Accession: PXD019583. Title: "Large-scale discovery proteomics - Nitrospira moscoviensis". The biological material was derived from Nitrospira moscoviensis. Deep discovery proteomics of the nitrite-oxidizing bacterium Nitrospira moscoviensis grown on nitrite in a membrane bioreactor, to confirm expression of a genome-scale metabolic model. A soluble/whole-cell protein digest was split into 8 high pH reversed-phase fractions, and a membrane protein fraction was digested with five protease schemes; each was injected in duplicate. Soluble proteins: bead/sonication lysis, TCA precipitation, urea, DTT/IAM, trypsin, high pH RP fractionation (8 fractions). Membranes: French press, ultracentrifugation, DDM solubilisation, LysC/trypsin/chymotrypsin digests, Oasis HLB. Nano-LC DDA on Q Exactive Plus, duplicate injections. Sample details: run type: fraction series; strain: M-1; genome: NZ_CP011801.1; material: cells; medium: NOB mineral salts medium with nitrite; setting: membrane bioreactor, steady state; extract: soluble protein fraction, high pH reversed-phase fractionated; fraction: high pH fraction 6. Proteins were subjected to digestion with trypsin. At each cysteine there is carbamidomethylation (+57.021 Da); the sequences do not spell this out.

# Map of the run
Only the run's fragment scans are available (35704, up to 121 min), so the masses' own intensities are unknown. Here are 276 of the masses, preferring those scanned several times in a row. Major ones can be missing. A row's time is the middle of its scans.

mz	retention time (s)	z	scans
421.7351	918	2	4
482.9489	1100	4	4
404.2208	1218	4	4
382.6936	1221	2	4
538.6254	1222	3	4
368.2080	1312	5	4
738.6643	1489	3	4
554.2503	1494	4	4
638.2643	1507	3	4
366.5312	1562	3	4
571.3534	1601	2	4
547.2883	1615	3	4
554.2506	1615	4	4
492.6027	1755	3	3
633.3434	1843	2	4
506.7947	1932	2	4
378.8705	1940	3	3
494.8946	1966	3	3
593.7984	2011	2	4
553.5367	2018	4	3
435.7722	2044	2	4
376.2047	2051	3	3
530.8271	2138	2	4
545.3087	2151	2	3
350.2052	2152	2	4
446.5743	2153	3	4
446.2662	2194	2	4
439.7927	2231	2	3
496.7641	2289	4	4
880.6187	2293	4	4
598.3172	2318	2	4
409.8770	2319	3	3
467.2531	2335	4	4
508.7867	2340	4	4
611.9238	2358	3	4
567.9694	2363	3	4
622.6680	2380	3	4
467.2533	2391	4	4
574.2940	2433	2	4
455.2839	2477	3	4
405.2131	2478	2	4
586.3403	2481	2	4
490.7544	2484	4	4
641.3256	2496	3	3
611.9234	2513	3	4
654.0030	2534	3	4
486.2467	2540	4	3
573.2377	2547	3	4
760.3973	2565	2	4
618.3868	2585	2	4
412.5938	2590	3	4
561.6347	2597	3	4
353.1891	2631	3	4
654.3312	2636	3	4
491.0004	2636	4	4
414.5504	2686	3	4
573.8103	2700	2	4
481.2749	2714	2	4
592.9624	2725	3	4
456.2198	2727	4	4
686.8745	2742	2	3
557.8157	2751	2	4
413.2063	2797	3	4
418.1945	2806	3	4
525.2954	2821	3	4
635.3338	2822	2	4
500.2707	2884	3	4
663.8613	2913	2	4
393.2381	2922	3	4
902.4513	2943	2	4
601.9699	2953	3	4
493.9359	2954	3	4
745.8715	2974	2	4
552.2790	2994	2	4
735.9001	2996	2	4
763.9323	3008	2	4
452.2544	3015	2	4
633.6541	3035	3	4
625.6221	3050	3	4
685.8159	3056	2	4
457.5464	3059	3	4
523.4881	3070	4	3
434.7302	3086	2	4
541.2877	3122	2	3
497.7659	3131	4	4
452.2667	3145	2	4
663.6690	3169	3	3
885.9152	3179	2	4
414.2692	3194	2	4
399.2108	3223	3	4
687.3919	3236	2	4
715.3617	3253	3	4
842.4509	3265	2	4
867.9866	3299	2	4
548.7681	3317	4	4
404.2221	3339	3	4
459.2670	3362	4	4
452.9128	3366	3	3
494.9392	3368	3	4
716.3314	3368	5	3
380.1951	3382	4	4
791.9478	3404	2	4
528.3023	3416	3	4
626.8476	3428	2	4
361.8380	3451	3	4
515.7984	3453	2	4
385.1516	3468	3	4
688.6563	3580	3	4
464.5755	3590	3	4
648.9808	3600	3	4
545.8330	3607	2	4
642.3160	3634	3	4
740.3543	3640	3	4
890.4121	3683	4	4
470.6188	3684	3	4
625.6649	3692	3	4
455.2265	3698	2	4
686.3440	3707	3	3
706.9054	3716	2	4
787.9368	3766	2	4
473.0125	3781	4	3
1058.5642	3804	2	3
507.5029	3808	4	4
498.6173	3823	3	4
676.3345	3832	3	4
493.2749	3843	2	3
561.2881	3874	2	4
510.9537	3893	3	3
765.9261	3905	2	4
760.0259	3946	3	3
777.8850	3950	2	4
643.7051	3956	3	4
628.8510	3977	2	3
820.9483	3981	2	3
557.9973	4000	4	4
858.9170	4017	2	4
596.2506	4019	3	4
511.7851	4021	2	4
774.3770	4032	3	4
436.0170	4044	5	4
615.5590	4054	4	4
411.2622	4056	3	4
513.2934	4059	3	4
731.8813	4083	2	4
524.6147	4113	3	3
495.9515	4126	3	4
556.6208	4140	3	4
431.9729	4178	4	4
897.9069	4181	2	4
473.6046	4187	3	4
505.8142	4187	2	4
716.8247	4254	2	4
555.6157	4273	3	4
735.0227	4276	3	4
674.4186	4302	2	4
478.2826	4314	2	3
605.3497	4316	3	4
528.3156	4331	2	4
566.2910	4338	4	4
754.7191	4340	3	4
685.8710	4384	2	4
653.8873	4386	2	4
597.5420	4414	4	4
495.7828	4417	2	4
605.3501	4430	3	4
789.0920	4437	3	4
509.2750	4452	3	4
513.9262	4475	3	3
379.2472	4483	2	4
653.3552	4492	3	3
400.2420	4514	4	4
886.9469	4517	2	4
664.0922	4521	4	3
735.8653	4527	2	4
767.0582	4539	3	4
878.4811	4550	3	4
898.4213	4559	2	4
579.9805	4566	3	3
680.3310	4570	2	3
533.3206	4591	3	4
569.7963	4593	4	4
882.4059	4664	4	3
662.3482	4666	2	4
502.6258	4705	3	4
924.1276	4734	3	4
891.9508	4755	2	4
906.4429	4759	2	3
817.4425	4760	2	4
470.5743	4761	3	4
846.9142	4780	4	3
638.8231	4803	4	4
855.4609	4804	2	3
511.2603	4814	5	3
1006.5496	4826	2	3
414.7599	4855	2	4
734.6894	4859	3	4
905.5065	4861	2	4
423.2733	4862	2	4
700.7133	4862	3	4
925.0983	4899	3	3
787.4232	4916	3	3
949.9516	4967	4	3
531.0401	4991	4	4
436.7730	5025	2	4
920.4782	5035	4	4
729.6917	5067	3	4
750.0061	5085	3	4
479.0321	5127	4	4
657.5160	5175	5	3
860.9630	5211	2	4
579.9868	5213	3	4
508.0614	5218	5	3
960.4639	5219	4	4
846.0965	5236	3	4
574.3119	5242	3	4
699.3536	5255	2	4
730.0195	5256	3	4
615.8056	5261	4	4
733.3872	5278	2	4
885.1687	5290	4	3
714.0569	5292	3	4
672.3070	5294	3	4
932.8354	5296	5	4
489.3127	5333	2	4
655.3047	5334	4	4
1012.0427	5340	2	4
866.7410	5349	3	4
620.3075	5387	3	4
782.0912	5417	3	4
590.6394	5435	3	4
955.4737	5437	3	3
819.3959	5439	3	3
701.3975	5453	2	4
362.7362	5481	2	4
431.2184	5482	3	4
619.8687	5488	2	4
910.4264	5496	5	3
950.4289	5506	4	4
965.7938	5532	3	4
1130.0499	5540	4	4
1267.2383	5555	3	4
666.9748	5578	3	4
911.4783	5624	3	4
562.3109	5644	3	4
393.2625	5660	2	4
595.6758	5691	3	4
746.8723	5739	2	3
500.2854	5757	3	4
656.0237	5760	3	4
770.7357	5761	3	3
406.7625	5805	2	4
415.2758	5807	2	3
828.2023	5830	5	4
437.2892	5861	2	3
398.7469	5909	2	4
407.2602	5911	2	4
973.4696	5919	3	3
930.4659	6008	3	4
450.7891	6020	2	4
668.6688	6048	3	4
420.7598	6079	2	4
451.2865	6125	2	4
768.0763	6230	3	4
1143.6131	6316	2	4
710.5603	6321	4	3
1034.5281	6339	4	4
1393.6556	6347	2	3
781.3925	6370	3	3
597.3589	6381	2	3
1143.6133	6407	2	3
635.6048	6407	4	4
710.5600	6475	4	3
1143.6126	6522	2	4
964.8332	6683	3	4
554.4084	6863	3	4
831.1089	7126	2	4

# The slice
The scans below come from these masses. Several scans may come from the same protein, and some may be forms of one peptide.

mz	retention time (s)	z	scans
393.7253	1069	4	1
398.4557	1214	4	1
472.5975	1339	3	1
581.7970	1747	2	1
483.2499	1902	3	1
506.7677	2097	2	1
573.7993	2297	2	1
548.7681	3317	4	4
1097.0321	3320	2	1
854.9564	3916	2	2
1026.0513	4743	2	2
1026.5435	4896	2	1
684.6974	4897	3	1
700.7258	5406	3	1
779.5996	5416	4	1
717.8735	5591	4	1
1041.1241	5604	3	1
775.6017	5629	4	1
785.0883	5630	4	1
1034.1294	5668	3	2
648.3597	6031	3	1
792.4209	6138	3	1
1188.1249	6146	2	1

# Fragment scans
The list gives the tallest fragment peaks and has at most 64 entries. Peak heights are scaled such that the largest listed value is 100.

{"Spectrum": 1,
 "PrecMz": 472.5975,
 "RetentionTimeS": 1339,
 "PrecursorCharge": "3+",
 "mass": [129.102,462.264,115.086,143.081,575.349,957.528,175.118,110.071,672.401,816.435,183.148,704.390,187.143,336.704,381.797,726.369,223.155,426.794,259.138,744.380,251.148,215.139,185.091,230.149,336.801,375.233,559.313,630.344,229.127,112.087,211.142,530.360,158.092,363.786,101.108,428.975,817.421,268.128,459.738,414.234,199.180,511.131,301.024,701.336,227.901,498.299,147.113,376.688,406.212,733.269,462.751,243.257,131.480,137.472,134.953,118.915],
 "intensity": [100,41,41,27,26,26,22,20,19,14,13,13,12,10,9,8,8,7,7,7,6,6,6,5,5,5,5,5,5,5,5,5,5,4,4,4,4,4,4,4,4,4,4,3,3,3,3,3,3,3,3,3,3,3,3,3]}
Peptide call: AASTKPSTPLSVTR
Certainty: 0.99
Other possibilities: none in contention
Source protein: Putative RNA polymerase-binding protein DksA (NITMOv2_0208, A0A0K2G7Q6)
Annotated peaks: y4+ at 462.264, a2+ at 115.086, b2+ at 143.081, y5+ at 575.349, y9+ at 957.528, y1+ at 175.118, y6+ at 672.401, int PL-CO at 183.148, y6++ at 336.704, b8-H2O+ at 726.369, y2-NH3+ at 259.138, b8+ at 744.380, int PS at 185.091, int TK at 230.149, y3+ at 375.233, immonium R-NH3 at 112.087, int PL at 211.142, y1-NH3+ at 158.092, immonium K at 101.108, int STKP at 414.234

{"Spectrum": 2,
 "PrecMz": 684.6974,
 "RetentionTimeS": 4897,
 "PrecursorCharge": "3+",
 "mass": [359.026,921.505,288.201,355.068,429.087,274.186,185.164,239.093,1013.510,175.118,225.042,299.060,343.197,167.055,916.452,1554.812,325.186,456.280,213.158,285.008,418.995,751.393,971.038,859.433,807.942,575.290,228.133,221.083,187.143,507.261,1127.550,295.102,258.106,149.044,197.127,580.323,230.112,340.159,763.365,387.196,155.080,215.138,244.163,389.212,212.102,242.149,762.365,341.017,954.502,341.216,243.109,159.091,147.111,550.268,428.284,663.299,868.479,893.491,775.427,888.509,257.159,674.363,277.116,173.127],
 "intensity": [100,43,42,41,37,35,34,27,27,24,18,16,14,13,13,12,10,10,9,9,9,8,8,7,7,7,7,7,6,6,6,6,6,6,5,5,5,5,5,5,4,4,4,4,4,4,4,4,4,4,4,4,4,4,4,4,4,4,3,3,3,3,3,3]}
Peptide call: ITQLIEQVNPGGQVWN(+0.98)VR
Certainty: 0.99
Other possibilities: none in contention
Source protein: Putative Nitrite oxidoreductase, beta subunit (NITMOv2_4533, A0A0K2GJX9)
Annotated peaks: y2+ at 274.186, y9+ at 1013.510, y1+ at 175.118, b3+ at 343.197, y8+ at 916.452, b3-H2O+ at 325.186, b4+ at 456.280, y7+ at 859.433, y4+ at 575.290, a2+ at 187.143, y9++ at 507.261, y10+ at 1127.550, b2-H2O+ at 197.127, int PGGQ at 340.159, b2+ at 215.138, y3+ at 389.212, int PGG at 212.102, int GGQ at 243.109, immonium W at 159.091, a4+ at 428.284, y2-NH3+ at 257.159, y5+ at 674.363

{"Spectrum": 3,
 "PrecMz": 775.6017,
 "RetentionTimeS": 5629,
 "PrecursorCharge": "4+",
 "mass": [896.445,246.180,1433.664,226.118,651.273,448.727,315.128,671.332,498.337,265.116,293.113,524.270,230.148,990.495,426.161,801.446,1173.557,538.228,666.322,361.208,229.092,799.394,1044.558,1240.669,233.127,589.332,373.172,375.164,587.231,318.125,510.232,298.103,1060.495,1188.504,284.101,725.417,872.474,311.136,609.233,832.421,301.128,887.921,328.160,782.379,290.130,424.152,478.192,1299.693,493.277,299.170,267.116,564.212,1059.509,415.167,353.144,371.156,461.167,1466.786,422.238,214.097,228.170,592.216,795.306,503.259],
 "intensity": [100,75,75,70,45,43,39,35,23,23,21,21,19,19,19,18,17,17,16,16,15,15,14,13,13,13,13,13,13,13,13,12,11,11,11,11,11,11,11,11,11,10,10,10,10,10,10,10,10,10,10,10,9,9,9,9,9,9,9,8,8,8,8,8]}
Peptide call: GQEYMWWNNVETKPYGGYPQFYDVK
Certainty: 0.99
Other possibilities: none in contention
Source protein: Putative Nitrite oxidoreductase, beta subunit (NITMOv2_4533, A0A0K2GJX9)
Annotated peaks: y7+ at 896.445, y2+ at 246.180, y12+ at 1433.664, int PQ at 226.118, int PQFYD at 651.273, y7++ at 448.727, b3+ at 315.128, y5+ at 671.332, int EY-CO at 265.116, int EY at 293.113, y4+ at 524.270, int TK at 230.148, int FYD at 426.161, y10+ at 1173.557, int PYGGY at 538.228, y3+ at 361.208, int NN at 229.092, y6+ at 799.394, int PYGG at 375.164, int MW at 318.125, b3-NH3+ at 298.103, int FY at 311.136, b5+ at 609.233, int WN at 301.128, y15-NH3++ at 887.921, int NNV at 328.160, y6-NH3+ at 782.379, int MW-CO at 290.130, int EYM at 424.152, b4+ at 478.192, y8+ at 1059.509, int WNN at 415.167, b4-NH3+ at 461.167, y2-H2O+ at 228.170, b6+ at 795.306

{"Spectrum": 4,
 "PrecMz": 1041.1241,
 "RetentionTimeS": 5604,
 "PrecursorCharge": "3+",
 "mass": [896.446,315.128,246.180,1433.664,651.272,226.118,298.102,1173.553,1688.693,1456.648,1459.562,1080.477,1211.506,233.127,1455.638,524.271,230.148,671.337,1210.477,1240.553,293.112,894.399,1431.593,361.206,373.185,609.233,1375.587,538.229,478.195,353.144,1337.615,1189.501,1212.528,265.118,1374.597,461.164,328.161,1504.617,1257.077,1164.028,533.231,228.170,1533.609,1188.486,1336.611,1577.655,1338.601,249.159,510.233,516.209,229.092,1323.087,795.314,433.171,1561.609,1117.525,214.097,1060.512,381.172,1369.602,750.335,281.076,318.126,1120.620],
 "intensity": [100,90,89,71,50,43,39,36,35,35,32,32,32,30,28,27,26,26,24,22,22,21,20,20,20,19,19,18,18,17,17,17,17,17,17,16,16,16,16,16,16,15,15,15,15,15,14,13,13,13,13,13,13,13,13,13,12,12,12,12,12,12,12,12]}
Against scan 3, this peptide measures about 21.97 Da heavier. Shared peaks include scan 3's b6+, y2+, y3+, y4+, y5+, y7+, y10+ and y12+.
Peptide call: GQEYMWWNNVETKPYGGYPQFYDVK and a sodium ion in place of a proton (+21.982 Da), position not fixed by the fragments
Certainty: 0.90
Other possibilities: none in contention
Source protein: Putative Nitrite oxidoreductase, beta subunit (NITMOv2_4533, A0A0K2GJX9)
Annotated peaks: y7+ at 896.446, b3+ at 315.128, y2+ at 246.180, y12+ at 1433.664, int PQFYD at 651.272, int PQ at 226.118, b3-NH3+ at 298.102, y10+ at 1173.553, b13+ at 1688.693, b11+ at 1459.562, y4+ at 524.271, int TK at 230.148, y5+ at 671.337, int EY at 293.112, y3+ at 361.206, int PQF at 373.185, b5+ at 609.233, int PYGGY at 538.229, b4+ at 478.195, y11+ 13C at 1337.615, int EY-CO at 265.118, b4-NH3+ at 461.164, int NNV at 328.161, y20++ at 1257.077, y19++ at 1164.028, y2-H2O+ at 228.170, y11+ at 1336.611, int NN at 229.092, b6+ at 795.314, int E(+21.98)TK at 381.172, int MW at 318.126

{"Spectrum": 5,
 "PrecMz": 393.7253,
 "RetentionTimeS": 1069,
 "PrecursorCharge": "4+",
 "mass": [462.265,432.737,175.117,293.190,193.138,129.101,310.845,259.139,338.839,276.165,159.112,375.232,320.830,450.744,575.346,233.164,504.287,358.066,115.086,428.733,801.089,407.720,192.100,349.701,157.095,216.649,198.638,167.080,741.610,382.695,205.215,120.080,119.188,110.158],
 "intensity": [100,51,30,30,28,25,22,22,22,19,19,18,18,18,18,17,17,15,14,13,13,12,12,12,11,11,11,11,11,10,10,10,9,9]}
Compared with scan 1, the neutral mass is about 156.10 Da heavier. Shared peaks include scan 1's y1+, y3+, y4+ and y5+.
Peptide call: RAASTKPSTPLSVTR
Certainty: 0.90
Other possibilities: none in contention
Source protein: Putative RNA polymerase-binding protein DksA (NITMOv2_0208, A0A0K2G7Q6)
Annotated peaks: y4+ at 462.265, y1+ at 175.117, y2-NH3+ at 259.139, y2+ at 276.165, y3+ at 375.232, b9++ at 450.744, y5+ at 575.346

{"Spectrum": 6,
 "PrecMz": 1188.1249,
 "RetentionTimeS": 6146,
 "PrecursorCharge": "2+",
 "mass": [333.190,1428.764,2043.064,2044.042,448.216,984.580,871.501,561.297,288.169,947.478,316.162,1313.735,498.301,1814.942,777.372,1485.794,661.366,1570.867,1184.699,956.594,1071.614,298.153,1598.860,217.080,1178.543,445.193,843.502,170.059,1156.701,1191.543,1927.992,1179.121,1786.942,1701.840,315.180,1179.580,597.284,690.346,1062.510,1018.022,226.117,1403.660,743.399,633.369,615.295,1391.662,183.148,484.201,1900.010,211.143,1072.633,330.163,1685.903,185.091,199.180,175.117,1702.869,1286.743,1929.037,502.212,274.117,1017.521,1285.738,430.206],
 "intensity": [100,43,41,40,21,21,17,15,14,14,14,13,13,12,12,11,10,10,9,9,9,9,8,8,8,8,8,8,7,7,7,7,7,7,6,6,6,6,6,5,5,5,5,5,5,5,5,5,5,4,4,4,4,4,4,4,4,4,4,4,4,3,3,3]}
Peptide call: LLDRYPILSIEDGLSELDWK
Certainty: 0.99
Other possibilities: none in contention
Source protein: Enolase (eno, A0A0K2GFS9)
Annotated peaks: y2+ at 333.190, b12+ at 1428.764, b18+ at 2043.064, y3+ at 448.216, b8+ at 984.580, b7+ at 871.501, y4+ at 561.297, y8+ at 947.478, y2-NH3+ at 316.162, b11+ at 1313.735, b4+ at 498.301, b16+ at 1814.942, y6+ at 777.372, b13+ at 1485.794, b5+ at 661.366, a14+ at 1570.867, b10+ at 1184.699, b9+ at 1071.614, b14+ at 1598.860, int SE at 217.080, int SIED at 445.193, a7+ at 843.502, a10+ at 1156.701, y10+ at 1191.543, prec-H2O++ at 1179.121, a16+ at 1786.942, y2-H2O+ at 315.180, y5+ at 690.346, y9+ at 1062.510, y17++ 13C at 1018.022, b13++ at 743.399, a5+ at 633.369, y12+ at 1391.662, int PI-CO at 183.148, int PI at 211.143, int SIE at 330.163, b15+ at 1685.903, a2+ at 199.180, a11+ 13C at 1286.743, y17++ at 1017.521, a11+ at 1285.738, y3-H2O+ at 430.206

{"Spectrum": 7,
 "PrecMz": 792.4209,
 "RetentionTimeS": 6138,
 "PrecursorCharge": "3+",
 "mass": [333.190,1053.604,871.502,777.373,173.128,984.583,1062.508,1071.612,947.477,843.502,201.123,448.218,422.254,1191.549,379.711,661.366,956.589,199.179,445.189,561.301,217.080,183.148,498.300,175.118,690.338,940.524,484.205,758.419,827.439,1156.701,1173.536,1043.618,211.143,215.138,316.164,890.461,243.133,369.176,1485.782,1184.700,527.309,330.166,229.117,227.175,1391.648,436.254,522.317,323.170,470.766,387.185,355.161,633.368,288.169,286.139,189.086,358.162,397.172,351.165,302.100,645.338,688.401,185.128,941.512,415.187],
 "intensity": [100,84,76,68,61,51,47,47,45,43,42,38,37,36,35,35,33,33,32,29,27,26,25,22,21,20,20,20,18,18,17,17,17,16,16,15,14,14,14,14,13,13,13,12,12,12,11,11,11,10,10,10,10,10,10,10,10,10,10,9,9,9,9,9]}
The same neutral mass as scan 6, at another charge and at about the same time. The peaks in common include scan 6's y3+, y4+, y5+, y6+, y8+, y9+, y10+ and y12+.
Peptide call: LLDRYPILSIEDGLSELDWK
Certainty: 0.99
Other possibilities: none in contention
Source protein: Enolase (eno, A0A0K2GFS9)
Annotated peaks: y2+ at 333.190, b9-H2O+ at 1053.604, b7+ at 871.502, y6+ at 777.373, int LS-CO at 173.128, b8+ at 984.583, y9+ at 1062.508, b9+ at 1071.612, y8+ at 947.477, a7+ at 843.502, int LS at 201.123, y3+ at 448.218, y10+ at 1191.549, b6++ at 379.711, b5+ at 661.366, a8+ at 956.589, a2+ at 199.179, int SIED at 445.189, y4+ at 561.301, int SE at 217.080, int PI-CO at 183.148, b4+ at 498.300, y5+ at 690.338, b6+ at 758.419, a10+ at 1156.701, y10-H2O+ at 1173.536, a9+ at 1043.618, int PI at 211.143, int IE-CO at 215.138, y2-NH3+ at 316.164, y7+ at 890.461, int IE at 243.133, b13+ at 1485.782, b10+ at 1184.700, b9-H2O++ at 527.309, int SIE at 330.166, int LD at 229.117, b2+ at 227.175, y12+ at 1391.648, b7++ at 436.254, int GLSE at 387.185, a5+ at 633.368, int DGL at 286.139, int SE-CO at 189.086, int IED at 358.162

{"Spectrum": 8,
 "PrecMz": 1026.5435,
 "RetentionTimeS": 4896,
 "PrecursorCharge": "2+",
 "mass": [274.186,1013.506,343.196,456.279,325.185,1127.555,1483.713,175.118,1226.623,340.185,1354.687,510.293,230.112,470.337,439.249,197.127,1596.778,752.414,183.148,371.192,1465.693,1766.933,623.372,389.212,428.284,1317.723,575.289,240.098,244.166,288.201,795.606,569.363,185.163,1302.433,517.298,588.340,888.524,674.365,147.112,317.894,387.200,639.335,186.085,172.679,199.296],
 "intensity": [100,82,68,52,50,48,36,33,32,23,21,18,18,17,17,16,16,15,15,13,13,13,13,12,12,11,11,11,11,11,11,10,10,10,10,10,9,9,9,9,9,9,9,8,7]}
The same neutral mass as scan 2, in a different charge state and at about the same time. The peaks in common include scan 2's b4+, y1+, y2+, y3+, y4+, y5+, y9+ and y10+.
Peptide call: ITQLIEQVNPGGQVWN(+0.98)VR
Certainty: 0.99
Other possibilities: none in contention
Source protein: Putative Nitrite oxidoreductase, beta subunit (NITMOv2_4533, A0A0K2GJX9)
Annotated peaks: y2+ at 274.186, y9+ at 1013.506, b3+ at 343.196, b4+ at 456.279, b3-H2O+ at 325.185, y10+ at 1127.555, y13+ at 1483.713, y1+ at 175.118, y11+ at 1226.623, y12+ at 1354.687, int TQ at 230.112, b4-NH3+ at 439.249, b2-H2O+ at 197.127, int IEQ at 371.192, y3+ at 389.212, a4+ at 428.284, y4+ at 575.289, b5+ at 569.363, y5+ at 674.365, int GQ at 186.085

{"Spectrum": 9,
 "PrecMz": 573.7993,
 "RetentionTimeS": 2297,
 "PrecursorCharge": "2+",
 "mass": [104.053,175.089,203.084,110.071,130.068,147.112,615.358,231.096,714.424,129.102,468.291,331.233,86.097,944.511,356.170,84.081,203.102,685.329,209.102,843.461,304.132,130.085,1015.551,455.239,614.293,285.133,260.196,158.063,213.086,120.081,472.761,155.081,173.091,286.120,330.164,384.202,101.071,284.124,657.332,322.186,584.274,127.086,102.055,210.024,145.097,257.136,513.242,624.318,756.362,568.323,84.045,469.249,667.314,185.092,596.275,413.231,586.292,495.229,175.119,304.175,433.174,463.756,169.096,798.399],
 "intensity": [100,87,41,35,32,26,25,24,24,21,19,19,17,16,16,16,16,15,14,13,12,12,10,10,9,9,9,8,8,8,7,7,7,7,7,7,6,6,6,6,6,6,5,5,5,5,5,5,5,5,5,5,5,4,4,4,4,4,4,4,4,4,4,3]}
Peptide call: MATEVFHALK
Certainty: 0.99
Other possibilities: none in contention
Source protein: Enolase (eno, A0A0K2GFS9)
Annotated peaks: immonium M at 104.053, a2+ at 175.089, b2+ at 203.084, immonium H at 110.071, y1+ at 147.112, y5+ at 615.358, int TE at 231.096, y6+ at 714.424, y1-H2O+ at 129.102, y4+ at 468.291, y3+ at 331.233, immonium L/I at 86.097, y8+ at 944.511, int FHA at 356.170, immonium K-NH3 at 84.081, int TE-CO at 203.102, int HA at 209.102, y7+ at 843.461, b3+ at 304.132, y1-NH3+ at 130.085, y9+ at 1015.551, int VFHA at 455.239, int FH at 285.133, y2+ at 260.196, int TE-H2O at 213.086, immonium F at 120.081, y8++ at 472.761, int AT-H2O at 155.081, int AT at 173.091, b3-H2O+ at 286.120, int TEV at 330.164, int VFH at 384.202, int HAL at 322.186, immonium E at 102.055, int AT-CO at 145.097, int FH-CO at 257.136, int EVFH at 513.242, immonium E-H2O at 84.045, y7-H2O++ at 413.231, b4+ at 433.174, y8-H2O++ at 463.756

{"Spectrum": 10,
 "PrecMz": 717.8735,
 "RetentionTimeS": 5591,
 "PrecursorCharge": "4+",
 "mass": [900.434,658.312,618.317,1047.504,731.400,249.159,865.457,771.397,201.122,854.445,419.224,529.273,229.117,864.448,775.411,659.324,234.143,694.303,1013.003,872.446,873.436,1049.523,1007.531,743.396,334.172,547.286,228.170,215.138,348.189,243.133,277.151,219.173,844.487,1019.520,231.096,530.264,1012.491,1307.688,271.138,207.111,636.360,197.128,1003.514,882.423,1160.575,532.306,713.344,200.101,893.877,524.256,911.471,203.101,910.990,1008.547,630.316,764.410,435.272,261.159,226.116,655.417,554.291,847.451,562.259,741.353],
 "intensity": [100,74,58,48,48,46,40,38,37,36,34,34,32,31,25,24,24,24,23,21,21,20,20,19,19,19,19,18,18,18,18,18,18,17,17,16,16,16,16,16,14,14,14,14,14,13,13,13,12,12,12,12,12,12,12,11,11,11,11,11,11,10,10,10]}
Peptide call: unidentified

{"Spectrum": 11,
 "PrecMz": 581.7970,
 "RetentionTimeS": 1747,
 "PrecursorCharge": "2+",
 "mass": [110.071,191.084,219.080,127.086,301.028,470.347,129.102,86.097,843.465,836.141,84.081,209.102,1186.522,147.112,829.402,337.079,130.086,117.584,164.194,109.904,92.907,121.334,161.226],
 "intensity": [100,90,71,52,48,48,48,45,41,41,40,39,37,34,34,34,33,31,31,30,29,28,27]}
Relative to scan 9, this peptide measures about 16.00 Da heavier. The peaks in common include scan 9's y1+ and y7+. Shifted by that mass: scan 9's b2+ to 219.080.
Peptide call: M(+15.99)ATEVFHALK
Certainty: 0.90
Other possibilities: none in contention
Source protein: Enolase (eno, A0A0K2GFS9)
Annotated peaks: immonium H at 110.071, a2+ at 191.084, b2+ at 219.080, y1-H2O+ at 129.102, immonium L/I at 86.097, y7+ at 843.465, immonium K-NH3 at 84.081, int HA at 209.102, y1+ at 147.112, y1-NH3+ at 130.086

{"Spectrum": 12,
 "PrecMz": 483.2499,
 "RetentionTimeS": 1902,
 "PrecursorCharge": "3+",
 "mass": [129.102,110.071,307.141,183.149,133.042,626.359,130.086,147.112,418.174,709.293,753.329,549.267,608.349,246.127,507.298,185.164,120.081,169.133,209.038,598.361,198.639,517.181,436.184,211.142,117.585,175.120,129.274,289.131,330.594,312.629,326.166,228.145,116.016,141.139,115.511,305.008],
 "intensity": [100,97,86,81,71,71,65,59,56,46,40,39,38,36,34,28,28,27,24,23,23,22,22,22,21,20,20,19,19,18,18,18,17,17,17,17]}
Peptide call: ARPVTTLCIECK
Certainty: 0.99
Other possibilities: none in contention
Source protein: Putative RNA polymerase-binding protein DksA (NITMOv2_0208, A0A0K2G7Q6)
Annotated peaks: y1-H2O+ at 129.102, y2+ at 307.141, immonium C(cam) at 133.042, b6+ at 626.359, y1-NH3+ at 130.086, y1+ at 147.112, y3-H2O+ at 418.174, y5+ at 709.293, y4+ at 549.267, b6-H2O+ at 608.349, b5-H2O+ at 507.298, a6+ at 598.361, y3+ at 436.184, y2-H2O+ at 289.131, b2+ at 228.145

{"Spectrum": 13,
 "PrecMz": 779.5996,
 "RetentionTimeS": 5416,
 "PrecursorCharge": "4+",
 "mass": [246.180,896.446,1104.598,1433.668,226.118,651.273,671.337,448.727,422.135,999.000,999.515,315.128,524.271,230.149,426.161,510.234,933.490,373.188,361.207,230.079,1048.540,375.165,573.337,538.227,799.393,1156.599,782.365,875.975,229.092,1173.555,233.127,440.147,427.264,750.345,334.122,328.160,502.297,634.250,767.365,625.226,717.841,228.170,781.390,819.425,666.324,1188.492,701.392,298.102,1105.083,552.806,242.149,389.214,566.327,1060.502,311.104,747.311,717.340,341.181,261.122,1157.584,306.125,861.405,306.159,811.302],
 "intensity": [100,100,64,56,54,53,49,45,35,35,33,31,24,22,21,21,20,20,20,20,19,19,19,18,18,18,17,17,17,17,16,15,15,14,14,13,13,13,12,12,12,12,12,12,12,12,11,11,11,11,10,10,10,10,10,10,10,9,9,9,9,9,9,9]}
Relative to scan 3, the neutral mass is about 15.99 Da heavier. Shared peaks include scan 3's y3+, y4+, y5+, y6+, y7+, y7++, y10+ and y12+. Shifted by that mass: scan 3's b5+ to 625.226, b6+ to 811.302.
Peptide call: GQEYM(+15.99)WWNNVETKPYGGYPQFYDVK
Certainty: 0.99
Other possibilities: none in contention
Source protein: Putative Nitrite oxidoreductase, beta subunit (NITMOv2_4533, A0A0K2GJX9)
Annotated peaks: y2+ at 246.180, y7+ at 896.446, y12+ at 1433.668, int PQFYD at 651.273, y5+ at 671.337, y7++ at 448.727, int EYM(+15.99)-H2O at 422.135, b3+ at 315.128, y4+ at 524.271, int FYD at 426.161, int PQF at 373.188, y3+ at 361.207, int PYGG at 375.165, int PYGGY at 538.227, y6+ at 799.393, y6-NH3+ at 782.365, y10+ at 1173.555, int EYM(+15.99) at 440.147, int PQFYDV at 750.345, int NNV at 328.160, b5+ at 625.226, y12++ 13C at 717.841, y2-H2O+ at 228.170, y13++ at 781.390, b3-NH3+ at 298.102, b6-CH4SO+ at 747.311, y12++ at 717.340, b6+ at 811.302
Another precursor seems to contribute: QLVKPGSPVLVMDLLRPDSPEAAQAIVDR (4+), giving b2+ at 242.149, y3+ at 389.214, y4+ at 502.297, y5+ at 573.337, y6+ at 701.392

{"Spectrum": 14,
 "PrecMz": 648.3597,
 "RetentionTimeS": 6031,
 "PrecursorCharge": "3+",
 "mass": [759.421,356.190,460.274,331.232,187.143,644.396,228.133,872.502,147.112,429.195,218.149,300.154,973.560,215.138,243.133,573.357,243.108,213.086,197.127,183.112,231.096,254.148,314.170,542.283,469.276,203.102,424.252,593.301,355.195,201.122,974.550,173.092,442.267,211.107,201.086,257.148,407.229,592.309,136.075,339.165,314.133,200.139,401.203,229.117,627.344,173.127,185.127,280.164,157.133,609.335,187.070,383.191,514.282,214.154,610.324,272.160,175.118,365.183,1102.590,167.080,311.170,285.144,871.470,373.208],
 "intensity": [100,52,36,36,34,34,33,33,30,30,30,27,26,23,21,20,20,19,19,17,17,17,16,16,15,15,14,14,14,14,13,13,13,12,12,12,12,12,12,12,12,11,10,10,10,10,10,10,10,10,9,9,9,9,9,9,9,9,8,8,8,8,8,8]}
Peptide call: LNQIGTLTETLDAIELAK
Certainty: 0.99
Other possibilities: none in contention
Source protein: Enolase (eno, A0A0K2GFS9)
Annotated peaks: y7+ at 759.421, b3+ at 356.190, y4+ at 460.274, y3+ at 331.232, int TL-CO at 187.143, y6+ at 644.396, b2+ at 228.133, y8+ at 872.502, y1+ at 147.112, int DAIE at 429.195, y2+ at 218.149, int LDA at 300.154, y9+ at 973.560, int TL at 215.138, int IE at 243.133, y5+ at 573.357, int NQ at 243.108, int TE-H2O at 213.086, int TL-H2O at 197.127, int TE at 231.096, int IGT-H2O at 254.148, int AIE at 314.170, b4+ at 469.276, int TE-CO at 203.102, y2-NH3+ at 201.122, y4-H2O+ at 442.267, b2-NH3+ at 211.107, b3-NH3+ at 339.165, a2+ at 200.139, int TLDA at 401.203, int LD at 229.117, b6+ at 627.344, int AI at 185.127, int AI-CO at 157.133, b6-H2O+ at 609.335, int DA at 187.070, int IGT at 272.160, y10+ at 1102.590, int GTLT at 373.208

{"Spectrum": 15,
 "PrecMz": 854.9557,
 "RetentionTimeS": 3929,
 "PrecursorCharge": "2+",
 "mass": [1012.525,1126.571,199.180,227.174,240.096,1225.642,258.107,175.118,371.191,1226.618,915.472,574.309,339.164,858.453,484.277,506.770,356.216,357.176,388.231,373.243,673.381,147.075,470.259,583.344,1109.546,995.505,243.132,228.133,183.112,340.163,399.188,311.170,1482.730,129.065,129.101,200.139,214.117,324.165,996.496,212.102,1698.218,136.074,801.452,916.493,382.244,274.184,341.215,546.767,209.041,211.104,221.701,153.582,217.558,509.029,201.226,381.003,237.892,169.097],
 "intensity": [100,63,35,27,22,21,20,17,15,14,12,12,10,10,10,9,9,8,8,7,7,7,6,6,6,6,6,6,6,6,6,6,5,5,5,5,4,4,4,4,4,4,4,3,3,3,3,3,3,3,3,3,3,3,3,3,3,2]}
Peptide call: LIEQVNPGGQVWNVR
Certainty: 0.99
Other possibilities: none in contention
Source protein: Putative Nitrite oxidoreductase, beta subunit (NITMOv2_4533, A0A0K2GJX9)
Annotated peaks: y9+ at 1012.525, y10+ at 1126.571, a2+ at 199.180, b2+ at 227.174, int EQ-H2O at 240.096, y11+ at 1225.642, int EQ at 258.107, y1+ at 175.118, int IEQ at 371.191, y8+ at 915.472, y4+ at 574.309, int EQV-H2O at 339.164, y7+ at 858.453, b4+ at 484.277, y9++ at 506.770, b3+ at 356.216, int EQV at 357.176, y3+ at 388.231, y5+ at 673.381, int IEQV at 470.259, b5+ at 583.344, y10-NH3+ at 1109.546, y9-NH3+ at 995.505, int IE at 243.132, int QV at 228.133, int PGGQ at 340.163, int VNP at 311.170, y13+ at 1482.730, int QV-CO at 200.139, int VN at 214.117, int NP at 212.102, y2+ at 274.184

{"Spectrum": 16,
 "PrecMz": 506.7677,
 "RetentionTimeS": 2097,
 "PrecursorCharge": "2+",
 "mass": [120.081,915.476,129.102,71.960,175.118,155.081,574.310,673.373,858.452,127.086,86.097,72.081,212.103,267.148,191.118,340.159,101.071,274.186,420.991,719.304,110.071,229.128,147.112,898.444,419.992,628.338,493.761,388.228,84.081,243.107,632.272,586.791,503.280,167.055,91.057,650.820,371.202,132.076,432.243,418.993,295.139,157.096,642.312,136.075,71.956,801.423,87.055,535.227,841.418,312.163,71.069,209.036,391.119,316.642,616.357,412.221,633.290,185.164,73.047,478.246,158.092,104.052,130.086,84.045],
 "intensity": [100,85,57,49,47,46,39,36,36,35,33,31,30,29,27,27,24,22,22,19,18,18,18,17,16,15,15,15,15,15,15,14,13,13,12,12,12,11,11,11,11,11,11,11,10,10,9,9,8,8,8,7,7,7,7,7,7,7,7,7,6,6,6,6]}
Relative to scan 15, the neutral mass is about 696.38 Da lighter. Recurring here: that scan's y1+, y2+, y3+, y4+, y5+, y7+ and y8+.
Peptide call: PGGQVWNVR
Certainty: 0.99
Other possibilities: none in contention
Source protein: Putative Nitrite oxidoreductase, beta subunit (NITMOv2_4533, A0A0K2GJX9)
Annotated peaks: y8+ at 915.476, y1+ at 175.118, b2+ at 155.081, y4+ at 574.310, y5+ at 673.373, y7+ at 858.452, a2+ at 127.086, immonium V at 72.081, b3+ at 212.103, b4+ at 340.159, immonium Q at 101.071, y2+ at 274.186, y8-NH3+ at 898.444, y3+ at 388.228, int GGQ at 243.107, y3-NH3+ at 371.202, y6+ at 801.423, immonium N at 87.055, y7-NH3+ at 841.418, a4+ at 312.163, y1-NH3+ at 158.092, immonium Q-NH3 at 84.045

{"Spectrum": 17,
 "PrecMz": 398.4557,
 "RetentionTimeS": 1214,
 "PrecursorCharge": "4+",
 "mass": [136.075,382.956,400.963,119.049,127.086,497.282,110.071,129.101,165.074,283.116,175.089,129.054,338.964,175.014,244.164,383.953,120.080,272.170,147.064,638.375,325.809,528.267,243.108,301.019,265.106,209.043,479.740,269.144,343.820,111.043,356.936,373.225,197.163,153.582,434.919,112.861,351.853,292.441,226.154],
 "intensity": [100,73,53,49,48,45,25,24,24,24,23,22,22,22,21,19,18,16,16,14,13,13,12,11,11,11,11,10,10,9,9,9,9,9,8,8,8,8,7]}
Peptide call: KMLYPYEERHPK
Certainty: 0.90
Other possibilities: none in contention
Source protein: Putative Nitrite oxidoreductase, beta subunit (NITMOv2_4533, A0A0K2GJX9)
Annotated peaks: immonium Y at 136.075, immonium H at 110.071, y1-H2O+ at 129.101, y2+ at 244.164, y8++ at 528.267, y7++ at 479.740, b3+ at 373.225, y2-H2O+ at 226.154

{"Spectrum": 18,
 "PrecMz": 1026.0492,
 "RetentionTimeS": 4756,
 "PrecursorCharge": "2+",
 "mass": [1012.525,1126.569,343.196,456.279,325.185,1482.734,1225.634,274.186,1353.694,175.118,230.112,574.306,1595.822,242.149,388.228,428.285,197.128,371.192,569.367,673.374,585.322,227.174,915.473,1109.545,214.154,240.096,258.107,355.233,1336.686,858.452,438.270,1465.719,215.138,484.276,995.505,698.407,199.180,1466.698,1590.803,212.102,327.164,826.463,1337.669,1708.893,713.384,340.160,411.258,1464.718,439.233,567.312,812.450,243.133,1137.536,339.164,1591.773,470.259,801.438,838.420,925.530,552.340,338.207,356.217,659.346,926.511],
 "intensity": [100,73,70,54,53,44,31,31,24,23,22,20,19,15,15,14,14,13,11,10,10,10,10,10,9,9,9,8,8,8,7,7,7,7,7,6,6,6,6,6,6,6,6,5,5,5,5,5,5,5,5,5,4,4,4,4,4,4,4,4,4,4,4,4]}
Compared with scan 2, the neutral mass is about 0.99 Da lighter. Recurring here: that scan's b2+, b3+, b4+, y1+ and y2+. Shifted by that mass: that scan's y3+ to 388.228, y4+ to 574.306, y5+ to 673.374, y7+ to 858.452, y8+ to 915.473.
Peptide call: ITQLIEQVNPGGQVWNVR
Certainty: 0.99
Other possibilities: none in contention
Source protein: Putative Nitrite oxidoreductase, beta subunit (NITMOv2_4533, A0A0K2GJX9)
Annotated peaks: y9+ at 1012.525, y10+ at 1126.569, b3+ at 343.196, b4+ at 456.279, b3-H2O+ at 325.185, y13+ at 1482.734, y11+ at 1225.634, y2+ at 274.186, y12+ at 1353.694, y1+ at 175.118, int TQ at 230.112, y4+ at 574.306, y14+ at 1595.822, int QL at 242.149, y3+ at 388.228, a4+ at 428.285, b2-H2O+ at 197.128, int IEQ at 371.192, b5+ at 569.367, y5+ at 673.374, int LI at 227.174, y8+ at 915.473, y10-NH3+ at 1109.545, int QL-CO at 214.154, int EQ-H2O at 240.096, int EQ at 258.107, int QLI at 355.233, y7+ at 858.452, b4-H2O+ at 438.270, y13-NH3+ at 1465.719, b2+ at 215.138, int QLIE at 484.276, y9-NH3+ at 995.505, b6+ at 698.407, int LI-CO at 199.180, int NP at 212.102, b7+ at 826.463, y15+ at 1708.893, int PGGQ at 340.160, y13-H2O+ at 1464.718, int IE at 243.133, int IEQV at 470.259, y6+ at 801.438, b8+ at 925.530, b5-NH3+ at 552.340, int LIE-H2O at 338.207, int LIE at 356.217

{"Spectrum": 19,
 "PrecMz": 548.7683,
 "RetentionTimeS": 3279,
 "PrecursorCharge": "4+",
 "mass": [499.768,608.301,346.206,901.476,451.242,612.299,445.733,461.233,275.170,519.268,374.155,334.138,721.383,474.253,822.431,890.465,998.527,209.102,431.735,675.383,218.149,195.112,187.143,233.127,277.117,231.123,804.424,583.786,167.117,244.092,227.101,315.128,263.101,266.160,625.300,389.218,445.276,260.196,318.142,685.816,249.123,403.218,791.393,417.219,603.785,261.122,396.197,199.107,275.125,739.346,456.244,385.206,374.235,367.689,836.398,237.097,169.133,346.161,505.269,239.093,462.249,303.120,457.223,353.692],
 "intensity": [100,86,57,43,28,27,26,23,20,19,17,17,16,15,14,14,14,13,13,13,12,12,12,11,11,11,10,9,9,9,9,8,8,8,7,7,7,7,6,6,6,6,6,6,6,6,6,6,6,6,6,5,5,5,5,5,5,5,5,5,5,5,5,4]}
Peptide call: KHHAPYGVFEGM(+15.99)TIFDAGAK
Certainty: 0.99
Other possibilities: none in contention
Source protein: Putative Nitrite oxidoreductase, beta subunit (NITMOv2_4533, A0A0K2GJX9)
Annotated peaks: y6+ at 608.301, y4+ at 346.206, b11++ at 612.299, b8++ at 445.733, y5+ at 461.233, y3+ at 275.170, b9++ at 519.268, int FEG at 334.138, y7+ at 721.383, b4+ at 474.253, y8+ at 822.431, b8+ at 890.465, int HA at 209.102, y2+ at 218.149, int PY-CO at 233.127, int FE at 277.117, y5++ at 231.123, y8-H2O+ at 804.424, b10++ at 583.786, int DAG at 244.092, int DAGA at 315.128, int FD at 263.101, b2+ at 266.160, int PYG at 318.142, b12++ at 685.816, int FE-CO at 249.123, b3+ at 403.218, b7+ at 791.393, b11-NH3++ at 603.785, int PY at 261.122, b7++ at 396.197, int HH at 275.125, b4-H2O+ at 456.244, b3-H2O+ at 385.206, b6++ at 367.689, int HHA at 346.161

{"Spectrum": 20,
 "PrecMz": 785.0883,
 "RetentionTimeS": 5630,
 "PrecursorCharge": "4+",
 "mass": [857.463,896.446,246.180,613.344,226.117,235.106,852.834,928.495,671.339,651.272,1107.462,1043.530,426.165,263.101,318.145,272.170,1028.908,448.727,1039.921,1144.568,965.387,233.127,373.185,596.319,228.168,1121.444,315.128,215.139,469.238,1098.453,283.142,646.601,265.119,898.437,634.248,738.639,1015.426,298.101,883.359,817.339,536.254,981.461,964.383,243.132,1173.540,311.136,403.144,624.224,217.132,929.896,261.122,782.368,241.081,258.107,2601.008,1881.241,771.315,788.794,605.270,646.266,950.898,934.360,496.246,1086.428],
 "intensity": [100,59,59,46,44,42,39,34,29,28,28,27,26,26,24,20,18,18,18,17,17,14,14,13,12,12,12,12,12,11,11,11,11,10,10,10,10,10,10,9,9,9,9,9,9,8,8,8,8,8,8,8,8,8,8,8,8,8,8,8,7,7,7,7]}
Peptide call: GQEYMWWNNVETKPYGGYPQFYDVK with a calcium ion in place of two protons (+37.947 Da); the site is not settled
Certainty: 0.40
Other possibilities: none in contention
Source protein: Putative Nitrite oxidoreductase, beta subunit (NITMOv2_4533, A0A0K2GJX9), if the peptide is right
Annotated peaks: y7+ at 896.446, y2+ at 246.180, b13++ at 852.834, y5+ at 671.339, int PQFYD at 651.272, int FYD at 426.165, int PYG at 318.145, y7++ at 448.727, b17++ at 1039.921, int PQF at 373.185, y2-H2O+ at 228.168, b18++ at 1121.444, y10+ at 1173.540, y6-NH3+ at 782.368

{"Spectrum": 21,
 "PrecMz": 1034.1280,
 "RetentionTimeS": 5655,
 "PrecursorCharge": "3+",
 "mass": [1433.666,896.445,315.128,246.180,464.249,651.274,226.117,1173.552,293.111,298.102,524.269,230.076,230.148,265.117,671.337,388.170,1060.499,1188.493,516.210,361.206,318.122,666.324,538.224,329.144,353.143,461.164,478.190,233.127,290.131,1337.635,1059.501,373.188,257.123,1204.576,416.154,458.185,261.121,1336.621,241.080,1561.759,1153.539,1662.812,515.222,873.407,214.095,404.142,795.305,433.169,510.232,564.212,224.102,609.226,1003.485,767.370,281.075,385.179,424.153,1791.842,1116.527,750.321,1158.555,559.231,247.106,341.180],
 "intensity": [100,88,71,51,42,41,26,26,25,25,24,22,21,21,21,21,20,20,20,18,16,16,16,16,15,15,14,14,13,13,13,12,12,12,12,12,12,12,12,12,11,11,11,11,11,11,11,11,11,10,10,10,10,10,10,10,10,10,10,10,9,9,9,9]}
Against scan 3, this peptide measures about 0.98 Da heavier. Shared peaks include that scan's y2+, y3+, y4+, y5+, y7+, y8+, y10+ and y12+.
Peptide call: GQEYMWWNN(+0.98)VETKPYGGYPQFYDVK
Certainty: 0.75
Other possibilities: GQEYMWWN(+0.98)NVETKPYGGYPQFYDVK, probability 0.20
Source protein: Putative Nitrite oxidoreductase, beta subunit (NITMOv2_4533, A0A0K2GJX9)
Annotated peaks under the best match: y12+ at 1433.666, y7+ at 896.445, b3+ at 315.128, y2+ at 246.180, int PQFYD at 651.274, int PQ at 226.117, y10+ at 1173.552, int EY at 293.111, b3-NH3+ at 298.102, y4+ at 524.269, int NN(+0.98) at 230.076, int TK at 230.148, int EY-CO at 265.117, y5+ at 671.337, y18++ at 1060.499, y3+ at 361.206, int PYGGY at 538.224, int NN(+0.98)V at 329.144, b4-NH3+ at 461.164, b4+ at 478.190, int PY-CO at 233.127, y11+ 13C at 1337.635, y8+ at 1059.501, int PQF at 373.188, int WNN(+0.98) at 416.154, int NN(+0.98)VE at 458.185, int PY at 261.121, y11+ at 1336.621, y13+ at 1561.759, y19++ at 1153.539, y14+ at 1662.812, int WNN(+0.98)V at 515.222, b6+ at 795.305, b5+ at 609.226, y17++ at 1003.485, int EYM at 424.153, y15+ at 1791.842, y9+ at 1116.527

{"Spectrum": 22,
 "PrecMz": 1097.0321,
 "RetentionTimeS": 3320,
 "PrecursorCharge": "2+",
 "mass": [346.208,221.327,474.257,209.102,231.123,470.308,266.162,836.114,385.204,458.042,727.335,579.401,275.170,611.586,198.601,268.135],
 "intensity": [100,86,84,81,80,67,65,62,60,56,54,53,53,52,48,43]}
Peptide call: KHHAPYGVFEGM(+15.99)TIFDAGAK selected as M+1
Certainty: 0.60
Other possibilities: none in contention
Source protein: Putative Nitrite oxidoreductase, beta subunit (NITMOv2_4533, A0A0K2GJX9), if the peptide is right
Annotated peaks: y4+ at 346.208, b4+ at 474.257, b2+ at 266.162, b3-H2O+ at 385.204, b13-H2O++ at 727.335, y3+ at 275.170

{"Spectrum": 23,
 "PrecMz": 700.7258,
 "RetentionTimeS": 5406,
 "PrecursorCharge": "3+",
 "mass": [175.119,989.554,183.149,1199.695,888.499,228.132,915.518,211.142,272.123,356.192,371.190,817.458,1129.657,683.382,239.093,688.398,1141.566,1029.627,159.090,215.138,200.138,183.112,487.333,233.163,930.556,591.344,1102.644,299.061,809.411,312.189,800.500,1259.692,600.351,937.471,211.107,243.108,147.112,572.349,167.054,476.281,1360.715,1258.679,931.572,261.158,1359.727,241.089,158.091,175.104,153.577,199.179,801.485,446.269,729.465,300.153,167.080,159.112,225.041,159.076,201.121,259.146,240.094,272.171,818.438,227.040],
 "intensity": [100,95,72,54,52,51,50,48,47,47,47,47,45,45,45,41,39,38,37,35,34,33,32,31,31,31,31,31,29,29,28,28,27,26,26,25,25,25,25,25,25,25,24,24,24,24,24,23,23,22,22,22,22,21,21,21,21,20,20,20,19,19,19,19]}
Peptide call: LNQIGTLTETLDAIELAKR selected as M+1
Certainty: 0.99
Other possibilities: none in contention
Source protein: Enolase (eno, A0A0K2GFS9)
Annotated peaks: y1+ at 175.119, b2+ at 228.132, y8+ at 915.518, b3+ at 356.192, y10+ at 1129.657, a2+ at 200.138, y4+ at 487.333, y7+ at 800.500, y11+ 13C at 1259.692, b2-NH3+ at 211.107, y11+ at 1258.679, y12+ at 1359.727, y1-NH3+ at 158.091, y6+ at 729.465, int LDA at 300.153

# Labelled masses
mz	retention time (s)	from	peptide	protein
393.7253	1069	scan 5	RAASTKPSTPLSVTR	Putative RNA polymerase-binding protein DksA (A0A0K2G7Q6)
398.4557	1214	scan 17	KMLYPYEERHPK	Putative Nitrite oxidoreductase, beta subunit (A0A0K2GJX9)
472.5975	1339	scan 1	AASTKPSTPLSVTR	Putative RNA polymerase-binding protein DksA (A0A0K2G7Q6)
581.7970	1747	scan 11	M(+15.99)ATEVFHALK	eno
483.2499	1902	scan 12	ARPVTTLCIECK	Putative RNA polymerase-binding protein DksA (A0A0K2G7Q6)
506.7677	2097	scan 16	PGGQVWNVR	Putative Nitrite oxidoreductase, beta subunit (A0A0K2GJX9)
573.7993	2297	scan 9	MATEVFHALK	eno
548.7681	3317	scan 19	KHHAPYGVFEGM(+15.99)TIFDAGAK	Putative Nitrite oxidoreductase, beta subunit (A0A0K2GJX9)
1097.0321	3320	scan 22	KHHAPYGVFEGM(+15.99)TIFDAGAK selected as M+1 (uncertain)	Putative Nitrite oxidoreductase, beta subunit (A0A0K2GJX9), if the peptide is right
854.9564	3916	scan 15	LIEQVNPGGQVWNVR	Putative Nitrite oxidoreductase, beta subunit (A0A0K2GJX9)
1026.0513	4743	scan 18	ITQLIEQVNPGGQVWNVR	Putative Nitrite oxidoreductase, beta subunit (A0A0K2GJX9)
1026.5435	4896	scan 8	ITQLIEQVNPGGQVWN(+0.98)VR	Putative Nitrite oxidoreductase, beta subunit (A0A0K2GJX9)
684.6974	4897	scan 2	ITQLIEQVNPGGQVWN(+0.98)VR	Putative Nitrite oxidoreductase, beta subunit (A0A0K2GJX9)
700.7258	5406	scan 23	LNQIGTLTETLDAIELAKR selected as M+1	eno
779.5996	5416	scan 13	GQEYM(+15.99)WWNNVETKPYGGYPQFYDVK	Putative Nitrite oxidoreductase, beta subunit (A0A0K2GJX9)
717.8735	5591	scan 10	unknown	-
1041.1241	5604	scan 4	GQEYMWWNNVETKPYGGYPQFYDVK with a sodium ion in place of a proton (+21.982 Da) (unlocalised)	Putative Nitrite oxidoreductase, beta subunit (A0A0K2GJX9)
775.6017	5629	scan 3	GQEYMWWNNVETKPYGGYPQFYDVK	Putative Nitrite oxidoreductase, beta subunit (A0A0K2GJX9)
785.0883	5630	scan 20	GQEYMWWNNVETKPYGGYPQFYDVK and a calcium ion in place of two protons (+37.947 Da), position not fixed by the fragments (only a guess)	Putative Nitrite oxidoreductase, beta subunit (A0A0K2GJX9), if the peptide is right
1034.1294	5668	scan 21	GQEYMWWNN(+0.98)VETKPYGGYPQFYDVK (site uncertain)	Putative Nitrite oxidoreductase, beta subunit (A0A0K2GJX9)
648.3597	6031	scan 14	LNQIGTLTETLDAIELAK	eno
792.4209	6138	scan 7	LLDRYPILSIEDGLSELDWK	eno
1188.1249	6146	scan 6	LLDRYPILSIEDGLSELDWK	eno

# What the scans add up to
- Scans 1, 5 and 12: 3 peptides of Putative RNA polymerase-binding protein DksA (NITMOv2_0208, A0A0K2G7Q6). These scans cover residues 11-25 and 128-139 of its 150 residues.
- Scans 2, 3, 4, 8, 13, 15, 16, 17, 18, 19 and 21: 6 peptides of Putative Nitrite oxidoreductase, beta subunit (NITMOv2_4533, A0A0K2GJX9). These scans cover residues 12-23, 54-96 and 100-119 of its 429 residues. Scans 20 and 22 may belong here too.
- Scans 6, 7, 9, 11, 14 and 23: 4 peptides of Enolase (eno, A0A0K2GFS9). These scans cover residues 181-190, 276-295 and 339-357 of its 428 residues.